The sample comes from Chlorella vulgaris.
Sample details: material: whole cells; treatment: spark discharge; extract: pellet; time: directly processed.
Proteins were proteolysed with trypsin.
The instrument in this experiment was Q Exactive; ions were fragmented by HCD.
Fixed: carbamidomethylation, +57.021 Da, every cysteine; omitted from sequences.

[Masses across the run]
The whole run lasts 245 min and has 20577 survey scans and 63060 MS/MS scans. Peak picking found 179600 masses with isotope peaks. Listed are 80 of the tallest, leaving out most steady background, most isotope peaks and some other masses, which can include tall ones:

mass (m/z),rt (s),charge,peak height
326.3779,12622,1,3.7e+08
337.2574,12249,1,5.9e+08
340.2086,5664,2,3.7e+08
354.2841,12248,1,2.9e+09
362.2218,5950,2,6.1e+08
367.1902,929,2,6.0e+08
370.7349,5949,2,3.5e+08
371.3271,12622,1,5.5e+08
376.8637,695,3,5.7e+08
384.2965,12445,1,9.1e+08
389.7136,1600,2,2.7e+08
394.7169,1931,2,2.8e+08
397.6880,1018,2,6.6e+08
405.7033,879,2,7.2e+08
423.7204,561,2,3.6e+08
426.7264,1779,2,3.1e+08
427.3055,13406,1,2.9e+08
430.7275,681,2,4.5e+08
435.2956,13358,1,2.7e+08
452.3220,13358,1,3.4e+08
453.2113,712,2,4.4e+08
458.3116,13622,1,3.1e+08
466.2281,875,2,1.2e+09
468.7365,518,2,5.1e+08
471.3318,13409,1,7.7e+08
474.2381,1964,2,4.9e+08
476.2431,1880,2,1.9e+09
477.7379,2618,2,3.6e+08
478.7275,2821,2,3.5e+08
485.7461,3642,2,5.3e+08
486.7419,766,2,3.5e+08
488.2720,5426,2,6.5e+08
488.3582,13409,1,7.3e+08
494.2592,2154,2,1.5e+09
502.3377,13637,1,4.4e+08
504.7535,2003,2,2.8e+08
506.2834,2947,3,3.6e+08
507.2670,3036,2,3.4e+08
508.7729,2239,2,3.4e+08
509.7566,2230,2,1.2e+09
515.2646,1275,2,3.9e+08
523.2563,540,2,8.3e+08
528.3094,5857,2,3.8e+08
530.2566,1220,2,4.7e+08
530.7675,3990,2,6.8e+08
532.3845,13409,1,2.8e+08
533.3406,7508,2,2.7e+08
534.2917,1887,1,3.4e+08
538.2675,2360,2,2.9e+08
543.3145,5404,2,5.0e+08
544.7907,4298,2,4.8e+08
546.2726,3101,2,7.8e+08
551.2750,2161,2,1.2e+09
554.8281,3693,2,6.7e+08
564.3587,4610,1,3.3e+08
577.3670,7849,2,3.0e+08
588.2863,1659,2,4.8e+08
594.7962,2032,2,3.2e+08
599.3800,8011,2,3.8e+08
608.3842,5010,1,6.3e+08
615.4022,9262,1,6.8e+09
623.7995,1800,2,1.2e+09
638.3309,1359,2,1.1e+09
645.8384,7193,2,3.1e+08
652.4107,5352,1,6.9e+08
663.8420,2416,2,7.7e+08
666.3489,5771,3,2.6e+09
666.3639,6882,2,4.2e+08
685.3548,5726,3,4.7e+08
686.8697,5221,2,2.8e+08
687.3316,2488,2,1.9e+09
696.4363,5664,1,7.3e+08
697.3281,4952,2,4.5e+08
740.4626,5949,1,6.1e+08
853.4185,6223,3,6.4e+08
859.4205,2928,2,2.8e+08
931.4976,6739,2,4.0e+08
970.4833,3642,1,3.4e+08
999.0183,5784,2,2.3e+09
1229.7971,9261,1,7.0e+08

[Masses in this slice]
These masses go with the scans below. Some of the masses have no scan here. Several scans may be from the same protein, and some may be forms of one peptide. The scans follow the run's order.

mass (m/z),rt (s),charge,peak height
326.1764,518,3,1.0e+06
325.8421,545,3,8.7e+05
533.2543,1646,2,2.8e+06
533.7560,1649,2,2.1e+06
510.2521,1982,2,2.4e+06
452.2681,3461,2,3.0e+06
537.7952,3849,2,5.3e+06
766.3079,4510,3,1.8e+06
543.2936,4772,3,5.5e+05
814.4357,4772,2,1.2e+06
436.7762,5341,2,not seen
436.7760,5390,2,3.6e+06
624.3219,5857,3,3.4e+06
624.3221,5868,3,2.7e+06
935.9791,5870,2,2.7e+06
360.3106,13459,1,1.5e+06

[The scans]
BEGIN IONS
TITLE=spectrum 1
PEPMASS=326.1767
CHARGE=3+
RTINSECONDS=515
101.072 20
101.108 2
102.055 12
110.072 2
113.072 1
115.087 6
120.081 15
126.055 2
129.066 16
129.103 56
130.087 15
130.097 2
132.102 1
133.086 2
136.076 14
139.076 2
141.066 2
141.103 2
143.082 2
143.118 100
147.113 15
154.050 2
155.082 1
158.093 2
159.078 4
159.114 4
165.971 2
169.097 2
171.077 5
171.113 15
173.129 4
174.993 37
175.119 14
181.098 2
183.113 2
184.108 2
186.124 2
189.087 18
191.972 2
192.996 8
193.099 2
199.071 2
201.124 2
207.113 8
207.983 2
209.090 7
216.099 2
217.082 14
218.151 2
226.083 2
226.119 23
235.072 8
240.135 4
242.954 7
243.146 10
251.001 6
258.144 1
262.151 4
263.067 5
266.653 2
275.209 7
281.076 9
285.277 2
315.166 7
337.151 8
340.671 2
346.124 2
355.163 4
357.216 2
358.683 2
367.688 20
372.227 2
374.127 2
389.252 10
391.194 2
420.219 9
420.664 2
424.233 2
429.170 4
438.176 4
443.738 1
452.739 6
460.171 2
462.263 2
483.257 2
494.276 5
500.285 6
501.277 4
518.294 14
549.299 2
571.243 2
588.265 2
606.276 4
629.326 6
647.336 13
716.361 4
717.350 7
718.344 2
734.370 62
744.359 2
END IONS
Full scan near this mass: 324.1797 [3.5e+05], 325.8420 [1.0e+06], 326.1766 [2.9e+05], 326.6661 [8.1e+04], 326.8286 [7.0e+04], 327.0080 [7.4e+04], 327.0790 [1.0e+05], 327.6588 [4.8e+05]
Peaks accounted for: 101.07 a2; 101.11 imm(K); 102.06 imm(E); 129.07 b2; 129.10 y1-H2O; 130.09 y1-NH3; 147.11 y1; 240.14 internal-GLS-H2O; 258.14 internal-GLS; 275.21 y2; 315.17 y5-H2O++; 346.12 internal-SEE; 358.68 y6-H2O++; 367.69 y6++; 372.23 y3-NH3; 389.25 y3; 424.23 y7++; 443.74 y8-H2O++; 452.74 y8++; 460.17 internal-SEEN; 500.29 y4-H2O; 518.29 y4; 629.33 y5-H2O; 647.34 y5; 716.36 y6-H2O; 717.35 y6-NH3; 734.37 y6
Proposed peptide: AGLSEENKK as its M+1 isotope
Confidence: 99%

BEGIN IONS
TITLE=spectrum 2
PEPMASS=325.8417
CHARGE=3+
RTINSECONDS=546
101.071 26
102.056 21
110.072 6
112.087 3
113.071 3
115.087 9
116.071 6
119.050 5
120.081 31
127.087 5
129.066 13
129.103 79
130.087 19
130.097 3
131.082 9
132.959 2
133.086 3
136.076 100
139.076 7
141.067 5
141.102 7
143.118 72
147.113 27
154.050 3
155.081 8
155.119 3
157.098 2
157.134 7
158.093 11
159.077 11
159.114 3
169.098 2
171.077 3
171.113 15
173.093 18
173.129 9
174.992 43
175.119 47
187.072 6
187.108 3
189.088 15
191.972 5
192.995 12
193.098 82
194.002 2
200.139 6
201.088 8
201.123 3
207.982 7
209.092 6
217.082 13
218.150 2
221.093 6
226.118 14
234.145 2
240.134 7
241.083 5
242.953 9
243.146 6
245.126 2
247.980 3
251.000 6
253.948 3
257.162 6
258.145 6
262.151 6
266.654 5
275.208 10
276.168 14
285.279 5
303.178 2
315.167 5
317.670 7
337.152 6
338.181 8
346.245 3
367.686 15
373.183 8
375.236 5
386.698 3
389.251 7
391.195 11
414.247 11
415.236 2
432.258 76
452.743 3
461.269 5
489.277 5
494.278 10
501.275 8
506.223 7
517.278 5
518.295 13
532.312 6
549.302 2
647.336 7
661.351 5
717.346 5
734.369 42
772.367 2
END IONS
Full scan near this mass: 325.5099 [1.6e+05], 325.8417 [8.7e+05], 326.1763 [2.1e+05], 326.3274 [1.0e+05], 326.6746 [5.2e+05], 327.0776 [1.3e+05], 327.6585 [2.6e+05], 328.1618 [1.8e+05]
Peaks accounted for: 101.07 a2; 102.06 imm(E); 129.07 b2; 129.10 y1-H2O; 130.09 y1-NH3; 147.11 y1; 275.21 y2; 315.17 y5-H2O++; 367.69 y6++; 389.25 y3; 452.74 y8++; 518.30 y4; 647.34 y5; 717.35 y6-NH3; 734.37 y6
Proposed peptide: AGLSEENKK
Confidence: 99%

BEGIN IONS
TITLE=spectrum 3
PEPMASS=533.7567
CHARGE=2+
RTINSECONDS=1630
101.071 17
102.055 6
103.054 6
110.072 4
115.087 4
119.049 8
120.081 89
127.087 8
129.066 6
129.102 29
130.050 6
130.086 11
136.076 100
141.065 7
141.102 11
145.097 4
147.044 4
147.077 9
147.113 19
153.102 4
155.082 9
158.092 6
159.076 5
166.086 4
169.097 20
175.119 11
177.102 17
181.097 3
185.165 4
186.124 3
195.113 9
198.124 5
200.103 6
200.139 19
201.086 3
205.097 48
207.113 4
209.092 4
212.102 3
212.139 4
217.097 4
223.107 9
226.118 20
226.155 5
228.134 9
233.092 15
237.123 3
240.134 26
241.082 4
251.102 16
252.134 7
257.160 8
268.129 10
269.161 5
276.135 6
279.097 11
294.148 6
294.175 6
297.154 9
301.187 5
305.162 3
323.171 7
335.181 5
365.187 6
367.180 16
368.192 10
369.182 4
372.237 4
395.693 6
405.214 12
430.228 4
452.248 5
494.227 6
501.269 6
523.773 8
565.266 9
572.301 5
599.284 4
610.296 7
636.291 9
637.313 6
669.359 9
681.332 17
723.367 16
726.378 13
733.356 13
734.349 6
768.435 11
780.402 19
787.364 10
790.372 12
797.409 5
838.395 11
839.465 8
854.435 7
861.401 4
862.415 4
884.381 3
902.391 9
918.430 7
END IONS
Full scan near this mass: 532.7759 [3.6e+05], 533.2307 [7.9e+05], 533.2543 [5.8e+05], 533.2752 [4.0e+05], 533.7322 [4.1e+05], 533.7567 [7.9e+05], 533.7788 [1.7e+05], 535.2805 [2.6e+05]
Peaks accounted for: 102.06 imm(E); 120.08 imm(F); 129.10 y1-H2O; 130.09 y1-NH3; 147.11 y1; 177.10 a2; 205.10 b2; 226.12 internal-AGP; 240.13 internal-PAA; 276.14 b3; 294.15 y2; 297.15 internal-AGPA; 301.19 y3-CH4SO; 335.18 y7-CH4SO++; 365.19 y3; 367.18 y7++; 395.69 y8++; 430.23 y4-CH4SO; 494.23 y4; 501.27 y5-CH4SO; 565.27 y5; 572.30 y6-CH4SO; 636.29 y6; 669.36 y7-CH4SO; 726.38 y8-CH4SO; 733.36 y7; 790.37 y8; 797.41 y9-CH4SO; 854.44 y10-CH4SO; 861.40 y9; 918.43 y10
Proposed peptide: FGAGPAAEAM(ox)K as its M+1 isotope
Confidence: 99%

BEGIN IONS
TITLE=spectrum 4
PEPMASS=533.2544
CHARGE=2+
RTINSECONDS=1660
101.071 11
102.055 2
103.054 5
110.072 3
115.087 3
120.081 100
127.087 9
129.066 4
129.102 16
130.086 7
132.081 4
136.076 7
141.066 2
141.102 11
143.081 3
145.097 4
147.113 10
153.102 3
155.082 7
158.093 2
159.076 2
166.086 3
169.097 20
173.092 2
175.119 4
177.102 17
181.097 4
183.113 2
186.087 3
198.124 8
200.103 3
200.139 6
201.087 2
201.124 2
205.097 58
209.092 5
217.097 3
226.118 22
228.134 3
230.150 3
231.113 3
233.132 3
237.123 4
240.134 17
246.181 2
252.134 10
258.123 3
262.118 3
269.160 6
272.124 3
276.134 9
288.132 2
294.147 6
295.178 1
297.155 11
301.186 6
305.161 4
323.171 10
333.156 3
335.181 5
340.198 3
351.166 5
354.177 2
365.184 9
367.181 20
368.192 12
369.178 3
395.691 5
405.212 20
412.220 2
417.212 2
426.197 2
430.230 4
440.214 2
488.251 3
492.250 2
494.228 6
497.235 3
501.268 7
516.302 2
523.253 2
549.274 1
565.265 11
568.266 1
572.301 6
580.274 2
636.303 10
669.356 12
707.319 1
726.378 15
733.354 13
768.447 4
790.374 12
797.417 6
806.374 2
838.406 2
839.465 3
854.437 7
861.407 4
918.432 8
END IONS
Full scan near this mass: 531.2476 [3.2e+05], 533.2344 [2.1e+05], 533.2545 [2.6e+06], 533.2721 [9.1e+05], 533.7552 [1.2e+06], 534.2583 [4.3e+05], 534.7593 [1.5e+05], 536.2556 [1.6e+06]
Peaks accounted for: 101.07 internal-GA-CO; 102.06 imm(E); 115.09 internal-AA-CO; 120.08 imm(F); 127.09 internal-GP-CO; 129.07 internal-GA; 129.10 y1-H2O; 130.09 y1-NH3; 141.10 internal-PA-CO; 143.08 internal-AA; 147.11 y1; 155.08 internal-GP; 169.10 internal-PA; 173.09 internal-AE-CO; 177.10 a2; 186.09 internal-GAG; 201.09 internal-AE; 205.10 b2; 226.12 internal-AGP; 230.15 y2-CH4SO; 240.13 internal-PAA; 258.12 b3-H2O; 272.12 internal-AAE; 276.13 b3; 294.15 y2; 297.16 internal-AGPA; 301.19 y3-CH4SO; 305.16 a4; 333.16 b4; 335.18 y7-CH4SO++; 365.18 y3; 367.18 y7++; 369.18 internal-PAAE; 395.69 y8++; 430.23 y4-CH4SO; 440.21 internal-PAAEA; 494.23 y4; 501.27 y5-CH4SO; 565.27 y5; 572.30 y6-CH4SO; 636.30 y6; 669.36 y7-CH4SO; 726.38 y8-CH4SO; 733.35 y7; 790.37 y8; 797.42 y9-CH4SO; 854.44 y10-CH4SO; 861.41 y9; 918.43 y10
Proposed peptide: FGAGPAAEAM(ox)K
Confidence: 99%

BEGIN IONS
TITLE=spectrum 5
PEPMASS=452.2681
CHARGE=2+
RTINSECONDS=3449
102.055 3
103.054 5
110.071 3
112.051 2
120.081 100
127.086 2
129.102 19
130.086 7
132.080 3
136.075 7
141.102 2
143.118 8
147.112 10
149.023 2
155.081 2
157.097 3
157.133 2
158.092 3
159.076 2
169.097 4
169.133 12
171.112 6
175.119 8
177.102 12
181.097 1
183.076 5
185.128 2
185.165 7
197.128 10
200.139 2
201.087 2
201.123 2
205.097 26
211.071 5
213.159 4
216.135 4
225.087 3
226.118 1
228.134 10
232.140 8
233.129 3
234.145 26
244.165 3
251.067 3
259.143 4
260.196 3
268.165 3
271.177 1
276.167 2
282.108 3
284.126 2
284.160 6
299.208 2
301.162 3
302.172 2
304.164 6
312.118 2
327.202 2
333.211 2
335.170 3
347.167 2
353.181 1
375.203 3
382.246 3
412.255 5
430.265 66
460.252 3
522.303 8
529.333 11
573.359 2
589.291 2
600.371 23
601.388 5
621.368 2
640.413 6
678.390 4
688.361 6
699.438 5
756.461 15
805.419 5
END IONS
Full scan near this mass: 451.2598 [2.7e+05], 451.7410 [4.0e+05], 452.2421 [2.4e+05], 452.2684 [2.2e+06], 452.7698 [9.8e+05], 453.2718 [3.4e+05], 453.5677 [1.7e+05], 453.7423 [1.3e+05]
Peaks accounted for: 120.08 imm(F); 129.10 y1-H2O; 130.09 y1-NH3; 143.12 internal-VA-CO; 147.11 y1; 157.10 internal-GV; 169.13 internal-VP-CO; 171.11 internal-VA; 177.10 a2; 197.13 internal-VP; 205.10 b2; 216.14 y2-H2O; 228.13 internal-GVA; 234.15 y2; 268.17 internal-AVP; 276.17 a3; 284.16 internal-PVS; 304.16 b3; 327.20 internal-GVAV; 333.21 y3; 375.20 b4; 412.26 y4-H2O; 430.27 y4; 529.33 y5; 600.37 y6; 699.44 y7; 756.46 y8
Proposed peptide: FGVAVPVSK
Confidence: 99%

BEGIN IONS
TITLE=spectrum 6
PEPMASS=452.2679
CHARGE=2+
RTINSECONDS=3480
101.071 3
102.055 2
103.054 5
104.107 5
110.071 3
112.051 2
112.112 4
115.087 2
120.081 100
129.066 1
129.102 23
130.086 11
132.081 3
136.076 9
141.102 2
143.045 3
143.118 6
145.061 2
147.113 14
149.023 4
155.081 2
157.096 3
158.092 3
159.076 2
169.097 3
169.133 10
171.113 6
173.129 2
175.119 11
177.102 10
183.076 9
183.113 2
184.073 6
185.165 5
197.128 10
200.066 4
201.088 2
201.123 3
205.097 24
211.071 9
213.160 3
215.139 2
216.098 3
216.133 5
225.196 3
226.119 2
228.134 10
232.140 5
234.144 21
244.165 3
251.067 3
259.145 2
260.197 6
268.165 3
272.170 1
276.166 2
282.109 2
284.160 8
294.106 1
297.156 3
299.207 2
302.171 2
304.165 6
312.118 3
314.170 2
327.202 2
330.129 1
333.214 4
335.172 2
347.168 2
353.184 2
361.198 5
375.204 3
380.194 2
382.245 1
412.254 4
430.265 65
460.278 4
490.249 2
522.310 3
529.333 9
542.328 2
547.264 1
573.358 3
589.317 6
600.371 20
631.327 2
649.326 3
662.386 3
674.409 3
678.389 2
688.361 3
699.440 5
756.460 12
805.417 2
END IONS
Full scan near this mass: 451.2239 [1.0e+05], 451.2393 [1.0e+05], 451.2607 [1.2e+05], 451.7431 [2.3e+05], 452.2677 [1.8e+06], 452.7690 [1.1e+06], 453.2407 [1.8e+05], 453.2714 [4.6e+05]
Same precursor as scan 5. The peaks in common include that scan's y1, y2, y3, y4, y5, y6, y7 and y8.
Peaks accounted for: 120.08 imm(F); 129.10 y1-H2O; 130.09 y1-NH3; 143.12 internal-VA-CO; 147.11 y1; 157.10 internal-GV; 169.13 internal-VP-CO; 171.11 internal-VA; 177.10 a2; 197.13 internal-VP; 205.10 b2; 216.13 y2-H2O; 228.13 internal-GVA; 234.14 y2; 268.17 internal-AVP; 284.16 internal-PVS; 304.17 b3; 327.20 internal-GVAV; 333.21 y3; 375.20 b4; 412.25 y4-H2O; 430.27 y4; 529.33 y5; 600.37 y6; 699.44 y7; 756.46 y8
Proposed peptide: FGVAVPVSK
Confidence: 99%

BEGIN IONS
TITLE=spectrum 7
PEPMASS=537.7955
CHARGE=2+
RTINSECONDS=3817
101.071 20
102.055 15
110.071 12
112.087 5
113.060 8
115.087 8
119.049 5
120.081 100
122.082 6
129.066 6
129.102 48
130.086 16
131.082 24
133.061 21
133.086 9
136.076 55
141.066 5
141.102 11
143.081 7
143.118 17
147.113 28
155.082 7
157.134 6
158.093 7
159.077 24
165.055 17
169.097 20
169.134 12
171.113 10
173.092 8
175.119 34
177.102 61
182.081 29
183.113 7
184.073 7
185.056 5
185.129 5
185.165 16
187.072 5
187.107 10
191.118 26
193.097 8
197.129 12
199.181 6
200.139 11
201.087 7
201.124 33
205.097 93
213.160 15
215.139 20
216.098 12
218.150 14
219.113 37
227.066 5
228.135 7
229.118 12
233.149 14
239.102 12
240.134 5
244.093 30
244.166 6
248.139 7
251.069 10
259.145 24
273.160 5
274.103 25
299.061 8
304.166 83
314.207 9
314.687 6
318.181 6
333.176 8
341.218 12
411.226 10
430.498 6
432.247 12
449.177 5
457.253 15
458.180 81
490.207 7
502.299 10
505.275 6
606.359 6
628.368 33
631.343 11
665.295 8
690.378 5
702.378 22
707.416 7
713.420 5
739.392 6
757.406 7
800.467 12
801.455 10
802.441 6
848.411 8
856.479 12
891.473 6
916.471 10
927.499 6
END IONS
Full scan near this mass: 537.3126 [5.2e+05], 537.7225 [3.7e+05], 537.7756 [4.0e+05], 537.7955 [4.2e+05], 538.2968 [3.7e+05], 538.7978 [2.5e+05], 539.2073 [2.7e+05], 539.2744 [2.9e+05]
Peaks accounted for: 102.06 imm(E); 120.08 imm(F); 129.10 y1-H2O; 130.09 y1-NH3; 147.11 y1; 191.12 a2; 200.14 y2-H2O; 201.12 y2-NH3; 218.15 y2; 219.11 b2; 314.69 y6++; 318.18 b3; 333.18 y3; 411.23 internal-PVVD; 432.25 y4; 628.37 y6; 739.39 y7-H2O; 757.41 y7; 856.48 y8
Proposed peptide: FAVEPVVDAK
Confidence: 99%
Probably mixed in: SADVAELVDR (2+), giving 159.08 b2; 175.12 y1; 274.10 b3; 502.30 y4; 631.34 y5; 702.38 y6; 916.47 y8

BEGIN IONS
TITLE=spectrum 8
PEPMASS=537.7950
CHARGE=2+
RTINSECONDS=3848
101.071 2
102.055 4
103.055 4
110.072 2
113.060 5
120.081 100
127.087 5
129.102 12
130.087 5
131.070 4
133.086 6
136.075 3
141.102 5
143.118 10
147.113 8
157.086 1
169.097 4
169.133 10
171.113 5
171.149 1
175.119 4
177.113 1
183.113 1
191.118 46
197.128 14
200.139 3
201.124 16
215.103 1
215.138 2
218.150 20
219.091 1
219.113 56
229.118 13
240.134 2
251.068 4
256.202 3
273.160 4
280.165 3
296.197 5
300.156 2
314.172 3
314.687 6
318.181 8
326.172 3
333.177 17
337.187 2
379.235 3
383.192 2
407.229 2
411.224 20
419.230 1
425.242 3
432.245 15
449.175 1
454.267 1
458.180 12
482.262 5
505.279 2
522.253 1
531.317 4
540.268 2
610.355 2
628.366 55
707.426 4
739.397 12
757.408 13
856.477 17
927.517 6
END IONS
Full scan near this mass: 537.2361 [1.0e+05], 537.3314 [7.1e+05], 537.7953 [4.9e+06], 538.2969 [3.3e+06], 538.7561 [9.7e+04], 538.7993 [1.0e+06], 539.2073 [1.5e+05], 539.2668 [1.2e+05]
The same precursor as scan 7. Recurring here: scan 7's y1, y2, y3, y4, y6, y6++, y7 and y8.
Peaks accounted for: 102.06 imm(E); 120.08 imm(F); 129.10 y1-H2O; 130.09 y1-NH3; 143.12 internal-AV-CO; 147.11 y1; 169.13 internal-PV-CO; 171.11 internal-AV; 191.12 a2; 197.13 internal-PV; 200.14 y2-H2O; 201.12 y2-NH3; 215.10 internal-VD; 218.15 y2; 219.11 b2; 229.12 internal-VE; 296.20 internal-PVV; 300.16 internal-AVE; 314.17 internal-VVD; 314.69 y6++; 318.18 b3; 326.17 internal-VEP; 333.18 y3; 411.22 internal-PVVD; 425.24 internal-VEPV; 432.25 y4; 482.26 internal-PVVDA; 531.32 y5; 610.36 y6-H2O; 628.37 y6; 739.40 y7-H2O; 757.41 y7; 856.48 y8; 927.52 y9
Proposed peptide: FAVEPVVDAK
Confidence: 99%

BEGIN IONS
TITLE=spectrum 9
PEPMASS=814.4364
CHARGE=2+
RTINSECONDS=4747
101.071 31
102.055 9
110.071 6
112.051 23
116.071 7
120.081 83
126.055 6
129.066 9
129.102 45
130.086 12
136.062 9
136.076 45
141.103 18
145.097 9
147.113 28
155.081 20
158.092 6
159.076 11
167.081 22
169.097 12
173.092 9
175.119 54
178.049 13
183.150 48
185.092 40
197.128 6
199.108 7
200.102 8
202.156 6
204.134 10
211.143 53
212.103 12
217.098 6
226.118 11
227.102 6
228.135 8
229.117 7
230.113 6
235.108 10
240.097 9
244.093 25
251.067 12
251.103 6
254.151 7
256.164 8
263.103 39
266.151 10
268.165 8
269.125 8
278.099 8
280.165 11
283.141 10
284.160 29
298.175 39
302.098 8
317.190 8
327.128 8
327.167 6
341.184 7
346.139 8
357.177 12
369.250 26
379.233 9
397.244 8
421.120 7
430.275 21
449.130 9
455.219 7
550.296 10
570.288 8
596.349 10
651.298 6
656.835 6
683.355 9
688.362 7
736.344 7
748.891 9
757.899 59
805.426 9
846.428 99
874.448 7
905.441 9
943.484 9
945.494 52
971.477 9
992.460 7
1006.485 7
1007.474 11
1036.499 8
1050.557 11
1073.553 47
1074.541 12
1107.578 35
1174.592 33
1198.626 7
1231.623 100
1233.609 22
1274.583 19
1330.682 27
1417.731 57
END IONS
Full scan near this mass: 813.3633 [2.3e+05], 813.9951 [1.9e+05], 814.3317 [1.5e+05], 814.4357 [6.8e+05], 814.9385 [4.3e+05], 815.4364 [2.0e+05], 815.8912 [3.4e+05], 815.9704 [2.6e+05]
Peaks accounted for: 101.07 imm(Q); 102.06 imm(E); 158.09 y1-NH3; 159.08 internal-GT; 167.08 internal-PS-H2O; 175.12 y1; 183.15 a2; 185.09 internal-PS; 211.14 b2; 212.10 internal-TQ-H2O; 228.14 internal-QV; 230.11 internal-TQ; 256.16 internal-LAA; 266.15 internal-PSV-H2O; 280.17 b3-H2O; 284.16 internal-PSV; 298.18 b3; 317.19 y3; 341.18 internal-PSVG; 369.25 a4; 379.23 b4-H2O; 397.24 b4; 430.28 y4; 570.29 internal-PSVGTQ; 688.36 y6; 748.89 y15-H2O++; 757.90 y15++; 805.43 prec-H2O++; 846.43 y8; 945.49 y9; 1073.55 y10; 1174.59 y11; 1231.62 y12; 1330.68 y13; 1417.73 y14
Proposed peptide: LPSVGTQVSAEELAAR
Confidence: 99%

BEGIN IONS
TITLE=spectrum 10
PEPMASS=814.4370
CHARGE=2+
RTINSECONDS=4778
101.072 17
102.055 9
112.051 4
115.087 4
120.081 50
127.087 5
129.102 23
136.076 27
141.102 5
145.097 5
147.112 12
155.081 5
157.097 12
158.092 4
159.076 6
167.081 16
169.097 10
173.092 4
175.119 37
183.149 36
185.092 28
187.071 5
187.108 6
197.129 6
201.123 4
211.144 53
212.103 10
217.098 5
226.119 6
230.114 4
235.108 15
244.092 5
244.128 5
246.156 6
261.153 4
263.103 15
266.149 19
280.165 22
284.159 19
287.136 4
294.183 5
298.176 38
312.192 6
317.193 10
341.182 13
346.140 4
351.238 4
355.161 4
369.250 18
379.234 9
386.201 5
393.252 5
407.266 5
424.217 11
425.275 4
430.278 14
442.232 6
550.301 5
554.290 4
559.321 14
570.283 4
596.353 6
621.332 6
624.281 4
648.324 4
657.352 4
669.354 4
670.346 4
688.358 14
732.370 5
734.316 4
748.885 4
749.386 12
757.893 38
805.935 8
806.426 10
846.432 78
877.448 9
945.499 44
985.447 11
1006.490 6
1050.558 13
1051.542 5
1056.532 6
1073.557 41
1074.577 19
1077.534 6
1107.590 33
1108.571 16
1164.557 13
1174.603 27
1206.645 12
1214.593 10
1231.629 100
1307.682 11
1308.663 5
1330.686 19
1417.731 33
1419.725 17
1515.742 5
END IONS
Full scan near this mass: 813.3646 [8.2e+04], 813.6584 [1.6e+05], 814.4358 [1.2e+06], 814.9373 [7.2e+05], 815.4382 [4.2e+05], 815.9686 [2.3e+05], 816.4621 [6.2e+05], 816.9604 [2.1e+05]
The same precursor as scan 9. The peaks in common include scan 9's y8, y9, y10, y11, y12, y13, y14 and y15++.
Peaks accounted for: 101.07 imm(Q); 102.06 imm(E); 129.10 internal-VG-CO; 157.10 internal-VG; 158.09 y1-NH3; 159.08 internal-GT; 167.08 internal-PS-H2O; 169.10 internal-SV-H2O; 175.12 y1; 183.15 a2; 185.09 internal-PS; 187.11 internal-SV; 211.14 b2; 212.10 internal-TQ-H2O; 226.12 internal-SVG-H2O; 230.11 internal-TQ; 244.13 internal-SVG; 246.16 y2; 266.15 internal-PSV-H2O; 280.17 b3-H2O; 284.16 internal-PSV; 287.14 internal-GTQ; 298.18 b3; 317.19 y3; 341.18 internal-PSVG; 379.23 b4-H2O; 386.20 internal-VGTQ; 430.28 y4; 442.23 internal-PSVGT; 559.32 y5; 670.35 y6-H2O; 688.36 y6; 748.89 y15-H2O++; 749.39 y15-NH3++; 757.89 y15++; 846.43 y8; 945.50 y9; 1051.54 b11-H2O; 1056.53 y10-NH3; 1073.56 y10; 1174.60 y11; 1214.59 y12-NH3; 1231.63 y12; 1330.69 y13; 1417.73 y14
Proposed peptide: LPSVGTQVSAEELAAR
Confidence: 99%

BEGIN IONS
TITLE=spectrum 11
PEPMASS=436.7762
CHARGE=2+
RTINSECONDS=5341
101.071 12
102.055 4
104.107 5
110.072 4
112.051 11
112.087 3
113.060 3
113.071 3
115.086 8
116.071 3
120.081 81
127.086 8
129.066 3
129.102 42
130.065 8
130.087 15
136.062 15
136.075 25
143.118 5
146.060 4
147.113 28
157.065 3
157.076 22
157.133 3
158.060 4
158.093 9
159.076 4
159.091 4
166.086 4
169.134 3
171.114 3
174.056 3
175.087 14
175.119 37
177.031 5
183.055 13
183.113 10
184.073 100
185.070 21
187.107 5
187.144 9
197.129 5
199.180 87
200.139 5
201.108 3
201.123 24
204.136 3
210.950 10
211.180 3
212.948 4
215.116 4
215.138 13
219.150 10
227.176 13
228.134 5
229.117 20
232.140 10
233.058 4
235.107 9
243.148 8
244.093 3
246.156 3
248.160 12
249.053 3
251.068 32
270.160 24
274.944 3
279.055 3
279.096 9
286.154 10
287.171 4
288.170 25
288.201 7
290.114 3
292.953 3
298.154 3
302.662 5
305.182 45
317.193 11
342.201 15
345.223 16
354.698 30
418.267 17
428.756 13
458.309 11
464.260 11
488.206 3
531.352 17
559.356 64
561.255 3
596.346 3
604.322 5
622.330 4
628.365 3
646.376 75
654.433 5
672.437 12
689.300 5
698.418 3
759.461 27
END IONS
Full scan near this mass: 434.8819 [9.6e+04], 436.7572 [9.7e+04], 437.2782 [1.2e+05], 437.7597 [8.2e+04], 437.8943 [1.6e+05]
Peaks accounted for: 129.10 y1-H2O; 130.09 y1-NH3; 147.11 y1; 199.18 a2; 201.12 y4-NH3++; 227.18 b2; 248.16 y2; 287.17 y3-H2O; 305.18 y3; 342.20 b3; 418.27 y4; 531.35 y5; 628.37 y6-H2O; 646.38 y6; 759.46 y7
Proposed peptide: LLDLLGTK
Confidence: 99%

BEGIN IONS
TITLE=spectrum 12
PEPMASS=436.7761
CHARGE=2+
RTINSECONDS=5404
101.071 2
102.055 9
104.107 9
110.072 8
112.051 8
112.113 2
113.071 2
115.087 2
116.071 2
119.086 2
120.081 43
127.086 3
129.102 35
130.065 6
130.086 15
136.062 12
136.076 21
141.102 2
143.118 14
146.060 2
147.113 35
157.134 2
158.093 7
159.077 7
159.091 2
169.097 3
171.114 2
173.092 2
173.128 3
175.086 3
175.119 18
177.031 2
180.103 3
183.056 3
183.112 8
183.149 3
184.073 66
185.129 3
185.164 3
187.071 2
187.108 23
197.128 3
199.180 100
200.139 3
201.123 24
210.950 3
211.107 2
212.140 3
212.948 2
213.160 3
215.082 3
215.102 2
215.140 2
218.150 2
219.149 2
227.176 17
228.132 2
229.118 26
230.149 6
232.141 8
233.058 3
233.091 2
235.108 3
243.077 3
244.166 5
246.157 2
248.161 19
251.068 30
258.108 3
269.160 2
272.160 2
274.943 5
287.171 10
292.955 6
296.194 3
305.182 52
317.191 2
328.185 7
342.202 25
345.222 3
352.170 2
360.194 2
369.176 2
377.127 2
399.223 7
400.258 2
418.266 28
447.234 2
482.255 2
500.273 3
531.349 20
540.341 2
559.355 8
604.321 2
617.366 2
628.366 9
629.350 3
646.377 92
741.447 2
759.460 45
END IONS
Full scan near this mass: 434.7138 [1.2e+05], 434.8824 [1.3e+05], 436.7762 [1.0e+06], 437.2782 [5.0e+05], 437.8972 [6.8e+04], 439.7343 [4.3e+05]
Same precursor as scan 11. Shared peaks include that scan's b3, y1, y2, y3, y4, y5, y6 and y7.
Peaks accounted for: 129.10 y1-H2O; 130.09 y1-NH3; 143.12 internal-LG-CO; 147.11 y1; 159.08 internal-GT; 171.11 internal-LG; 199.18 a2; 201.12 y4-NH3++; 227.18 b2; 229.12 internal-LD; 230.15 y2-H2O; 248.16 y2; 272.16 internal-LGT; 287.17 y3-H2O; 305.18 y3; 342.20 b3; 399.22 internal-DLLG; 400.26 y4-H2O; 418.27 y4; 531.35 y5; 628.37 y6-H2O; 629.35 y6-NH3; 646.38 y6; 741.45 y7-H2O; 759.46 y7
Proposed peptide: LLDLLGTK
Confidence: 99%

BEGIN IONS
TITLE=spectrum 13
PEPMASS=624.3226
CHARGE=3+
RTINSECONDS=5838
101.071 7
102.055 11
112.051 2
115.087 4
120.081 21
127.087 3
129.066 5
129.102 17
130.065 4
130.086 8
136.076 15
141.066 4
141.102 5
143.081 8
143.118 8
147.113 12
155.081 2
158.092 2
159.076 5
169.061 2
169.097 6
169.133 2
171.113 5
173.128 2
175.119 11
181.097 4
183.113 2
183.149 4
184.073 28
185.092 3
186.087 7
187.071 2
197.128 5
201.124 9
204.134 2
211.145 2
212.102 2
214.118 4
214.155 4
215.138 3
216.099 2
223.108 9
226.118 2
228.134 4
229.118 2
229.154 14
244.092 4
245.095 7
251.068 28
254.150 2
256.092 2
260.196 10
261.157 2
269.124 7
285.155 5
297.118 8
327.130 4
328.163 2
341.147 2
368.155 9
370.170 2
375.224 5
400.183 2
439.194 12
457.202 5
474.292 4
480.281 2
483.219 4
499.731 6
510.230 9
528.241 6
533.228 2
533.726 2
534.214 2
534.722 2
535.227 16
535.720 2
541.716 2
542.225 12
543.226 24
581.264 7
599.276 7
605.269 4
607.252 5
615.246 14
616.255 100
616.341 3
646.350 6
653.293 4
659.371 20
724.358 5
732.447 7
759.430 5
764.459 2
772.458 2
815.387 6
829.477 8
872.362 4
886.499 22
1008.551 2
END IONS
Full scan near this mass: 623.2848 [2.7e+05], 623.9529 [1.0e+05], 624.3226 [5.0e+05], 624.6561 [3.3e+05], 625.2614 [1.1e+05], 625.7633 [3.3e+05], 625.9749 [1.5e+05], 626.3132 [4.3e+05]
Peaks accounted for: 101.07 imm(Q); 102.06 a1; 129.10 y1-H2O; 130.09 y1-NH3; 147.11 y1; 159.08 a2; 169.06 b2-H2O; 186.09 internal-GGA; 187.07 b2; 214.12 internal-AAA; 216.10 a3; 228.13 internal-IGG; 244.09 b3; 260.20 y2; 285.16 internal-GQV; 297.12 b4-H2O; 368.16 b5-H2O; 375.22 y3; 400.18 internal-GQVD; 439.19 b6-H2O; 457.20 b6; 474.29 y4; 510.23 b7-H2O; 528.24 b7; 581.26 b8-H2O; 599.28 b8; 659.37 y6; 772.46 y7; 829.48 y8; 886.50 y9
Proposed peptide: EGGAAAAAASDIGGLGQVDLK
Confidence: 99%

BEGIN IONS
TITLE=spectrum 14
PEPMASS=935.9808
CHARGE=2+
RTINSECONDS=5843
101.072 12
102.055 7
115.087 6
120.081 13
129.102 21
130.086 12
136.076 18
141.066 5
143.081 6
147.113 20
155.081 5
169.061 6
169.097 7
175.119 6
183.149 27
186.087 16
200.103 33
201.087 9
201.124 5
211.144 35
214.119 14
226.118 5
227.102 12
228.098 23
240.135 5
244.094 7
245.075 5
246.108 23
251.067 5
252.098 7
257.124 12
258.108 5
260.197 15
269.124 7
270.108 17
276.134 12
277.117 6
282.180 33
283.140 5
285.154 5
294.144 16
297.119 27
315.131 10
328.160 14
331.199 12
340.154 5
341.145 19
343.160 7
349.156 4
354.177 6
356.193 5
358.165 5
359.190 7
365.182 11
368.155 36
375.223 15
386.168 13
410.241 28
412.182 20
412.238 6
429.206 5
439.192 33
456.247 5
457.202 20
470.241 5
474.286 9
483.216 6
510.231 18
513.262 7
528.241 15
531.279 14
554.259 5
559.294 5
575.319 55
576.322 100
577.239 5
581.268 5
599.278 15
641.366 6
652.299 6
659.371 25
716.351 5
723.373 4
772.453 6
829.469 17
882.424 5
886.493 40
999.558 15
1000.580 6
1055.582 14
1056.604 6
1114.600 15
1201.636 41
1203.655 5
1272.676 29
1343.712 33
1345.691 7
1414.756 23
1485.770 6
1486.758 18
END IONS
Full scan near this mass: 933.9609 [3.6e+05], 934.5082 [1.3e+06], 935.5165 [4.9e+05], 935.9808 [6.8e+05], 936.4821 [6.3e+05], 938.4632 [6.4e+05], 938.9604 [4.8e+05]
Same neutral mass as scan 13, at another charge and at about the same time. The peaks in common include scan 13's y1, y2, y3, y4, y6, y7, y8 and y9.
Peaks accounted for: 101.07 imm(Q); 102.06 a1; 129.10 y1-H2O; 130.09 y1-NH3; 147.11 y1; 169.06 b2-H2O; 186.09 internal-GGA; 200.10 internal-GAA; 214.12 internal-AAA; 244.09 b3; 257.12 internal-GGAA; 260.20 y2; 285.15 internal-GQV; 297.12 b4-H2O; 315.13 b4; 343.16 internal-QVD; 356.19 internal-GLGQ; 368.16 b5-H2O; 375.22 y3; 386.17 b5; 429.21 a6; 439.19 b6-H2O; 456.25 internal-QVDL; 457.20 b6; 474.29 y4; 510.23 b7-H2O; 528.24 b7; 581.27 b8-H2O; 599.28 b8; 641.37 y6-H2O; 652.30 b9-H2O; 659.37 y6; 772.45 y7; 829.47 y8; 886.49 y9; 1114.60 y11; 1201.64 y12; 1272.68 y13; 1343.71 y14; 1414.76 y15; 1485.77 y16
Proposed peptide: EGGAAAAAASDIGGLGQVDLK
Confidence: 99%

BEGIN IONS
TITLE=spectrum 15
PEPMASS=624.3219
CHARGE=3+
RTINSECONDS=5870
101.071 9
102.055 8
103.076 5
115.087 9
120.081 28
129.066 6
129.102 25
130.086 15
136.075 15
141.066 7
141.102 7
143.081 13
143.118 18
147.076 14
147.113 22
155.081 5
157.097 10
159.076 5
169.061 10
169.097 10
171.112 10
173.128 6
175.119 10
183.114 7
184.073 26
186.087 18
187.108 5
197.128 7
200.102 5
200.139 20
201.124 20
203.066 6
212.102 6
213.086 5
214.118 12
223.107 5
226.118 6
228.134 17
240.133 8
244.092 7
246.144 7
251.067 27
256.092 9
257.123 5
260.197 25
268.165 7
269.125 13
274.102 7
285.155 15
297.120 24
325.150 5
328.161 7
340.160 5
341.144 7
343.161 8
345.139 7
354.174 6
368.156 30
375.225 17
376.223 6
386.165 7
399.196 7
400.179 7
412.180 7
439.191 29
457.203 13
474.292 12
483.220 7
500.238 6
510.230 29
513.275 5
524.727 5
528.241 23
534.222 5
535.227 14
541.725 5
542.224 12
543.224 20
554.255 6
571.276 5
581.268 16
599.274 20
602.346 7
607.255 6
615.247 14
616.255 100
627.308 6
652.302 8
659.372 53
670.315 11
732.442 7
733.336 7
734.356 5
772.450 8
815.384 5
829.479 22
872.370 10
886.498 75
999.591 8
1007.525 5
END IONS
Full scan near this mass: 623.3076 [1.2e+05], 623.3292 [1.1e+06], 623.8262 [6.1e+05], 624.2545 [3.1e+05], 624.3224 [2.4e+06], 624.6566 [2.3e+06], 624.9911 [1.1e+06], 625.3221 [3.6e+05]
The same precursor as scan 13. Shared peaks include that scan's y1, y2, y3, y4, y6, y7, y8 and y9.
Peaks accounted for: 101.07 imm(Q); 102.06 a1; 129.10 y1-H2O; 130.09 y1-NH3; 147.11 y1; 159.08 a2; 169.06 b2-H2O; 186.09 internal-GGA; 200.10 internal-GAA; 214.12 internal-AAA; 228.13 internal-IGG; 244.09 b3; 256.09 internal-ASD-H2O; 257.12 internal-GGAA; 260.20 y2; 274.10 internal-ASD; 285.16 internal-GQV; 297.12 b4-H2O; 343.16 internal-QVD; 345.14 internal-AASD; 368.16 b5-H2O; 375.23 y3; 386.17 b5; 439.19 b6-H2O; 457.20 b6; 474.29 y4; 510.23 b7-H2O; 528.24 b7; 581.27 b8-H2O; 599.27 b8; 602.35 y5; 652.30 b9-H2O; 659.37 y6; 670.32 b9; 772.45 y7; 829.48 y8; 872.37 b11; 886.50 y9; 999.59 y10
Proposed peptide: EGGAAAAAASDIGGLGQVDLK
Confidence: 99%

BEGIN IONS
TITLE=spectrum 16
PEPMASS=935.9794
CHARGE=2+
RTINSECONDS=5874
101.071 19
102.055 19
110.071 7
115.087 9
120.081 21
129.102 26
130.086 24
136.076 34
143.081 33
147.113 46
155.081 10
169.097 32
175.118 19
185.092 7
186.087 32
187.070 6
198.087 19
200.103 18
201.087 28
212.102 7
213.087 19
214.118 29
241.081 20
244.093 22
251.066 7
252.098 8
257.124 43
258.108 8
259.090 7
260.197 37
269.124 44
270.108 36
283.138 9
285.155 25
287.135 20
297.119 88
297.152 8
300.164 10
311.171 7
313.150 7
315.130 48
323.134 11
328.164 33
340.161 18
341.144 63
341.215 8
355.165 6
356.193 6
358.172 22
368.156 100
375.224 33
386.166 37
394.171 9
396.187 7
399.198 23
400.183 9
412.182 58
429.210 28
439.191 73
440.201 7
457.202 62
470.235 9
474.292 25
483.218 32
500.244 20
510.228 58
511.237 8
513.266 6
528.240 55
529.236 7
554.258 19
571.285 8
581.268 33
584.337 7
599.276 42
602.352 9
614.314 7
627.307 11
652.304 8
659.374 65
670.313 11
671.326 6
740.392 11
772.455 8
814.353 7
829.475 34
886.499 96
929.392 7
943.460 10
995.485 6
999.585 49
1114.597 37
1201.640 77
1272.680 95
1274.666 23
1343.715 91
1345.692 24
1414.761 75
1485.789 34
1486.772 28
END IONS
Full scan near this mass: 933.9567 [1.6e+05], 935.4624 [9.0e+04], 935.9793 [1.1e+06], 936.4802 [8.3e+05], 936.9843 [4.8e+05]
Same neutral mass as scan 15, in a different charge state and at about the same time. Recurring here: that scan's y3, y4, y5, y6, y7, y8, y9 and y10.
Peaks accounted for: 101.07 imm(Q); 102.06 a1; 115.09 internal-AA-CO; 129.10 y1-H2O; 130.09 y1-NH3; 143.08 internal-AA; 147.11 y1; 186.09 internal-GQ; 187.07 b2; 200.10 internal-GAA; 214.12 internal-AAA; 244.09 b3; 257.12 internal-GGAA; 260.20 y2; 285.16 internal-GQV; 287.14 a4; 297.12 b4-H2O; 315.13 b4; 341.22 internal-IGGL; 356.19 internal-GLGQ; 358.17 a5; 368.16 b5-H2O; 375.22 y3; 386.17 b5; 400.18 internal-GQVD; 429.21 a6; 439.19 b6-H2O; 457.20 b6; 474.29 y4; 500.24 a7; 510.23 b7-H2O; 528.24 b7; 571.29 a8; 581.27 b8-H2O; 584.34 y5-H2O; 599.28 b8; 602.35 y5; 652.30 b9-H2O; 659.37 y6; 670.31 b9; 772.46 y7; 829.48 y8; 886.50 y9; 999.59 y10; 1114.60 y11; 1201.64 y12; 1272.68 y13; 1343.72 y14; 1414.76 y15; 1485.79 y16
Proposed peptide: EGGAAAAAASDIGGLGQVDLK
Confidence: 99%

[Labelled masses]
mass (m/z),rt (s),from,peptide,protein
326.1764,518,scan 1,AGLSEENKK as its M+1 isotope,SAP domain-containing protein (A0A9D4TPL9)
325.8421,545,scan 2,AGLSEENKK,SAP domain-containing protein (A0A9D4TPL9)
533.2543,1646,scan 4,FGAGPAAEAM(ox)K,SAP domain-containing protein (A0A9D4TPL9)
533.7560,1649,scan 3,FGAGPAAEAM(ox)K as its M+1 isotope,SAP domain-containing protein (A0A9D4TPL9)
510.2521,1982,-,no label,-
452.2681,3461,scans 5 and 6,FGVAVPVSK,SAP domain-containing protein (A0A9D4TPL9)
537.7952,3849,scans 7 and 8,FAVEPVVDAK,SAP domain-containing protein (A0A9D4TPL9)
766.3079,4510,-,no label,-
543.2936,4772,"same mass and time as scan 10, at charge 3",LPSVGTQVSAEELAAR,Uncharacterized protein (A0A9D4YS98)
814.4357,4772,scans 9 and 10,LPSVGTQVSAEELAAR,Uncharacterized protein (A0A9D4YS98)
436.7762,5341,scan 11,LLDLLGTK,Uncharacterized protein (A0A9D4YS98)
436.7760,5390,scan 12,LLDLLGTK,Uncharacterized protein (A0A9D4YS98)
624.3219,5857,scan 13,EGGAAAAAASDIGGLGQVDLK,SAP domain-containing protein (A0A9D4TPL9)
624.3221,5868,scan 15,EGGAAAAAASDIGGLGQVDLK,SAP domain-containing protein (A0A9D4TPL9)
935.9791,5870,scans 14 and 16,EGGAAAAAASDIGGLGQVDLK,SAP domain-containing protein (A0A9D4TPL9)
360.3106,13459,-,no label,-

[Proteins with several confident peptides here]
- Scans 1, 2, 3, 4, 5, 6, 7, 8, 13, 14, 15 and 16: 5 peptides of SAP domain-containing protein (D9Q98_005009, A0A9D4TPL9). These scans cover residues 148-168, 203-211, 225-244 and 253-262 of its 262 residues.
- Scans 9, 10, 11 and 12: 2 peptides of Uncharacterized protein (D9Q98_010718, A0A9D4YS98). These scans cover residues 10-17 and 134-149 of its 195 residues.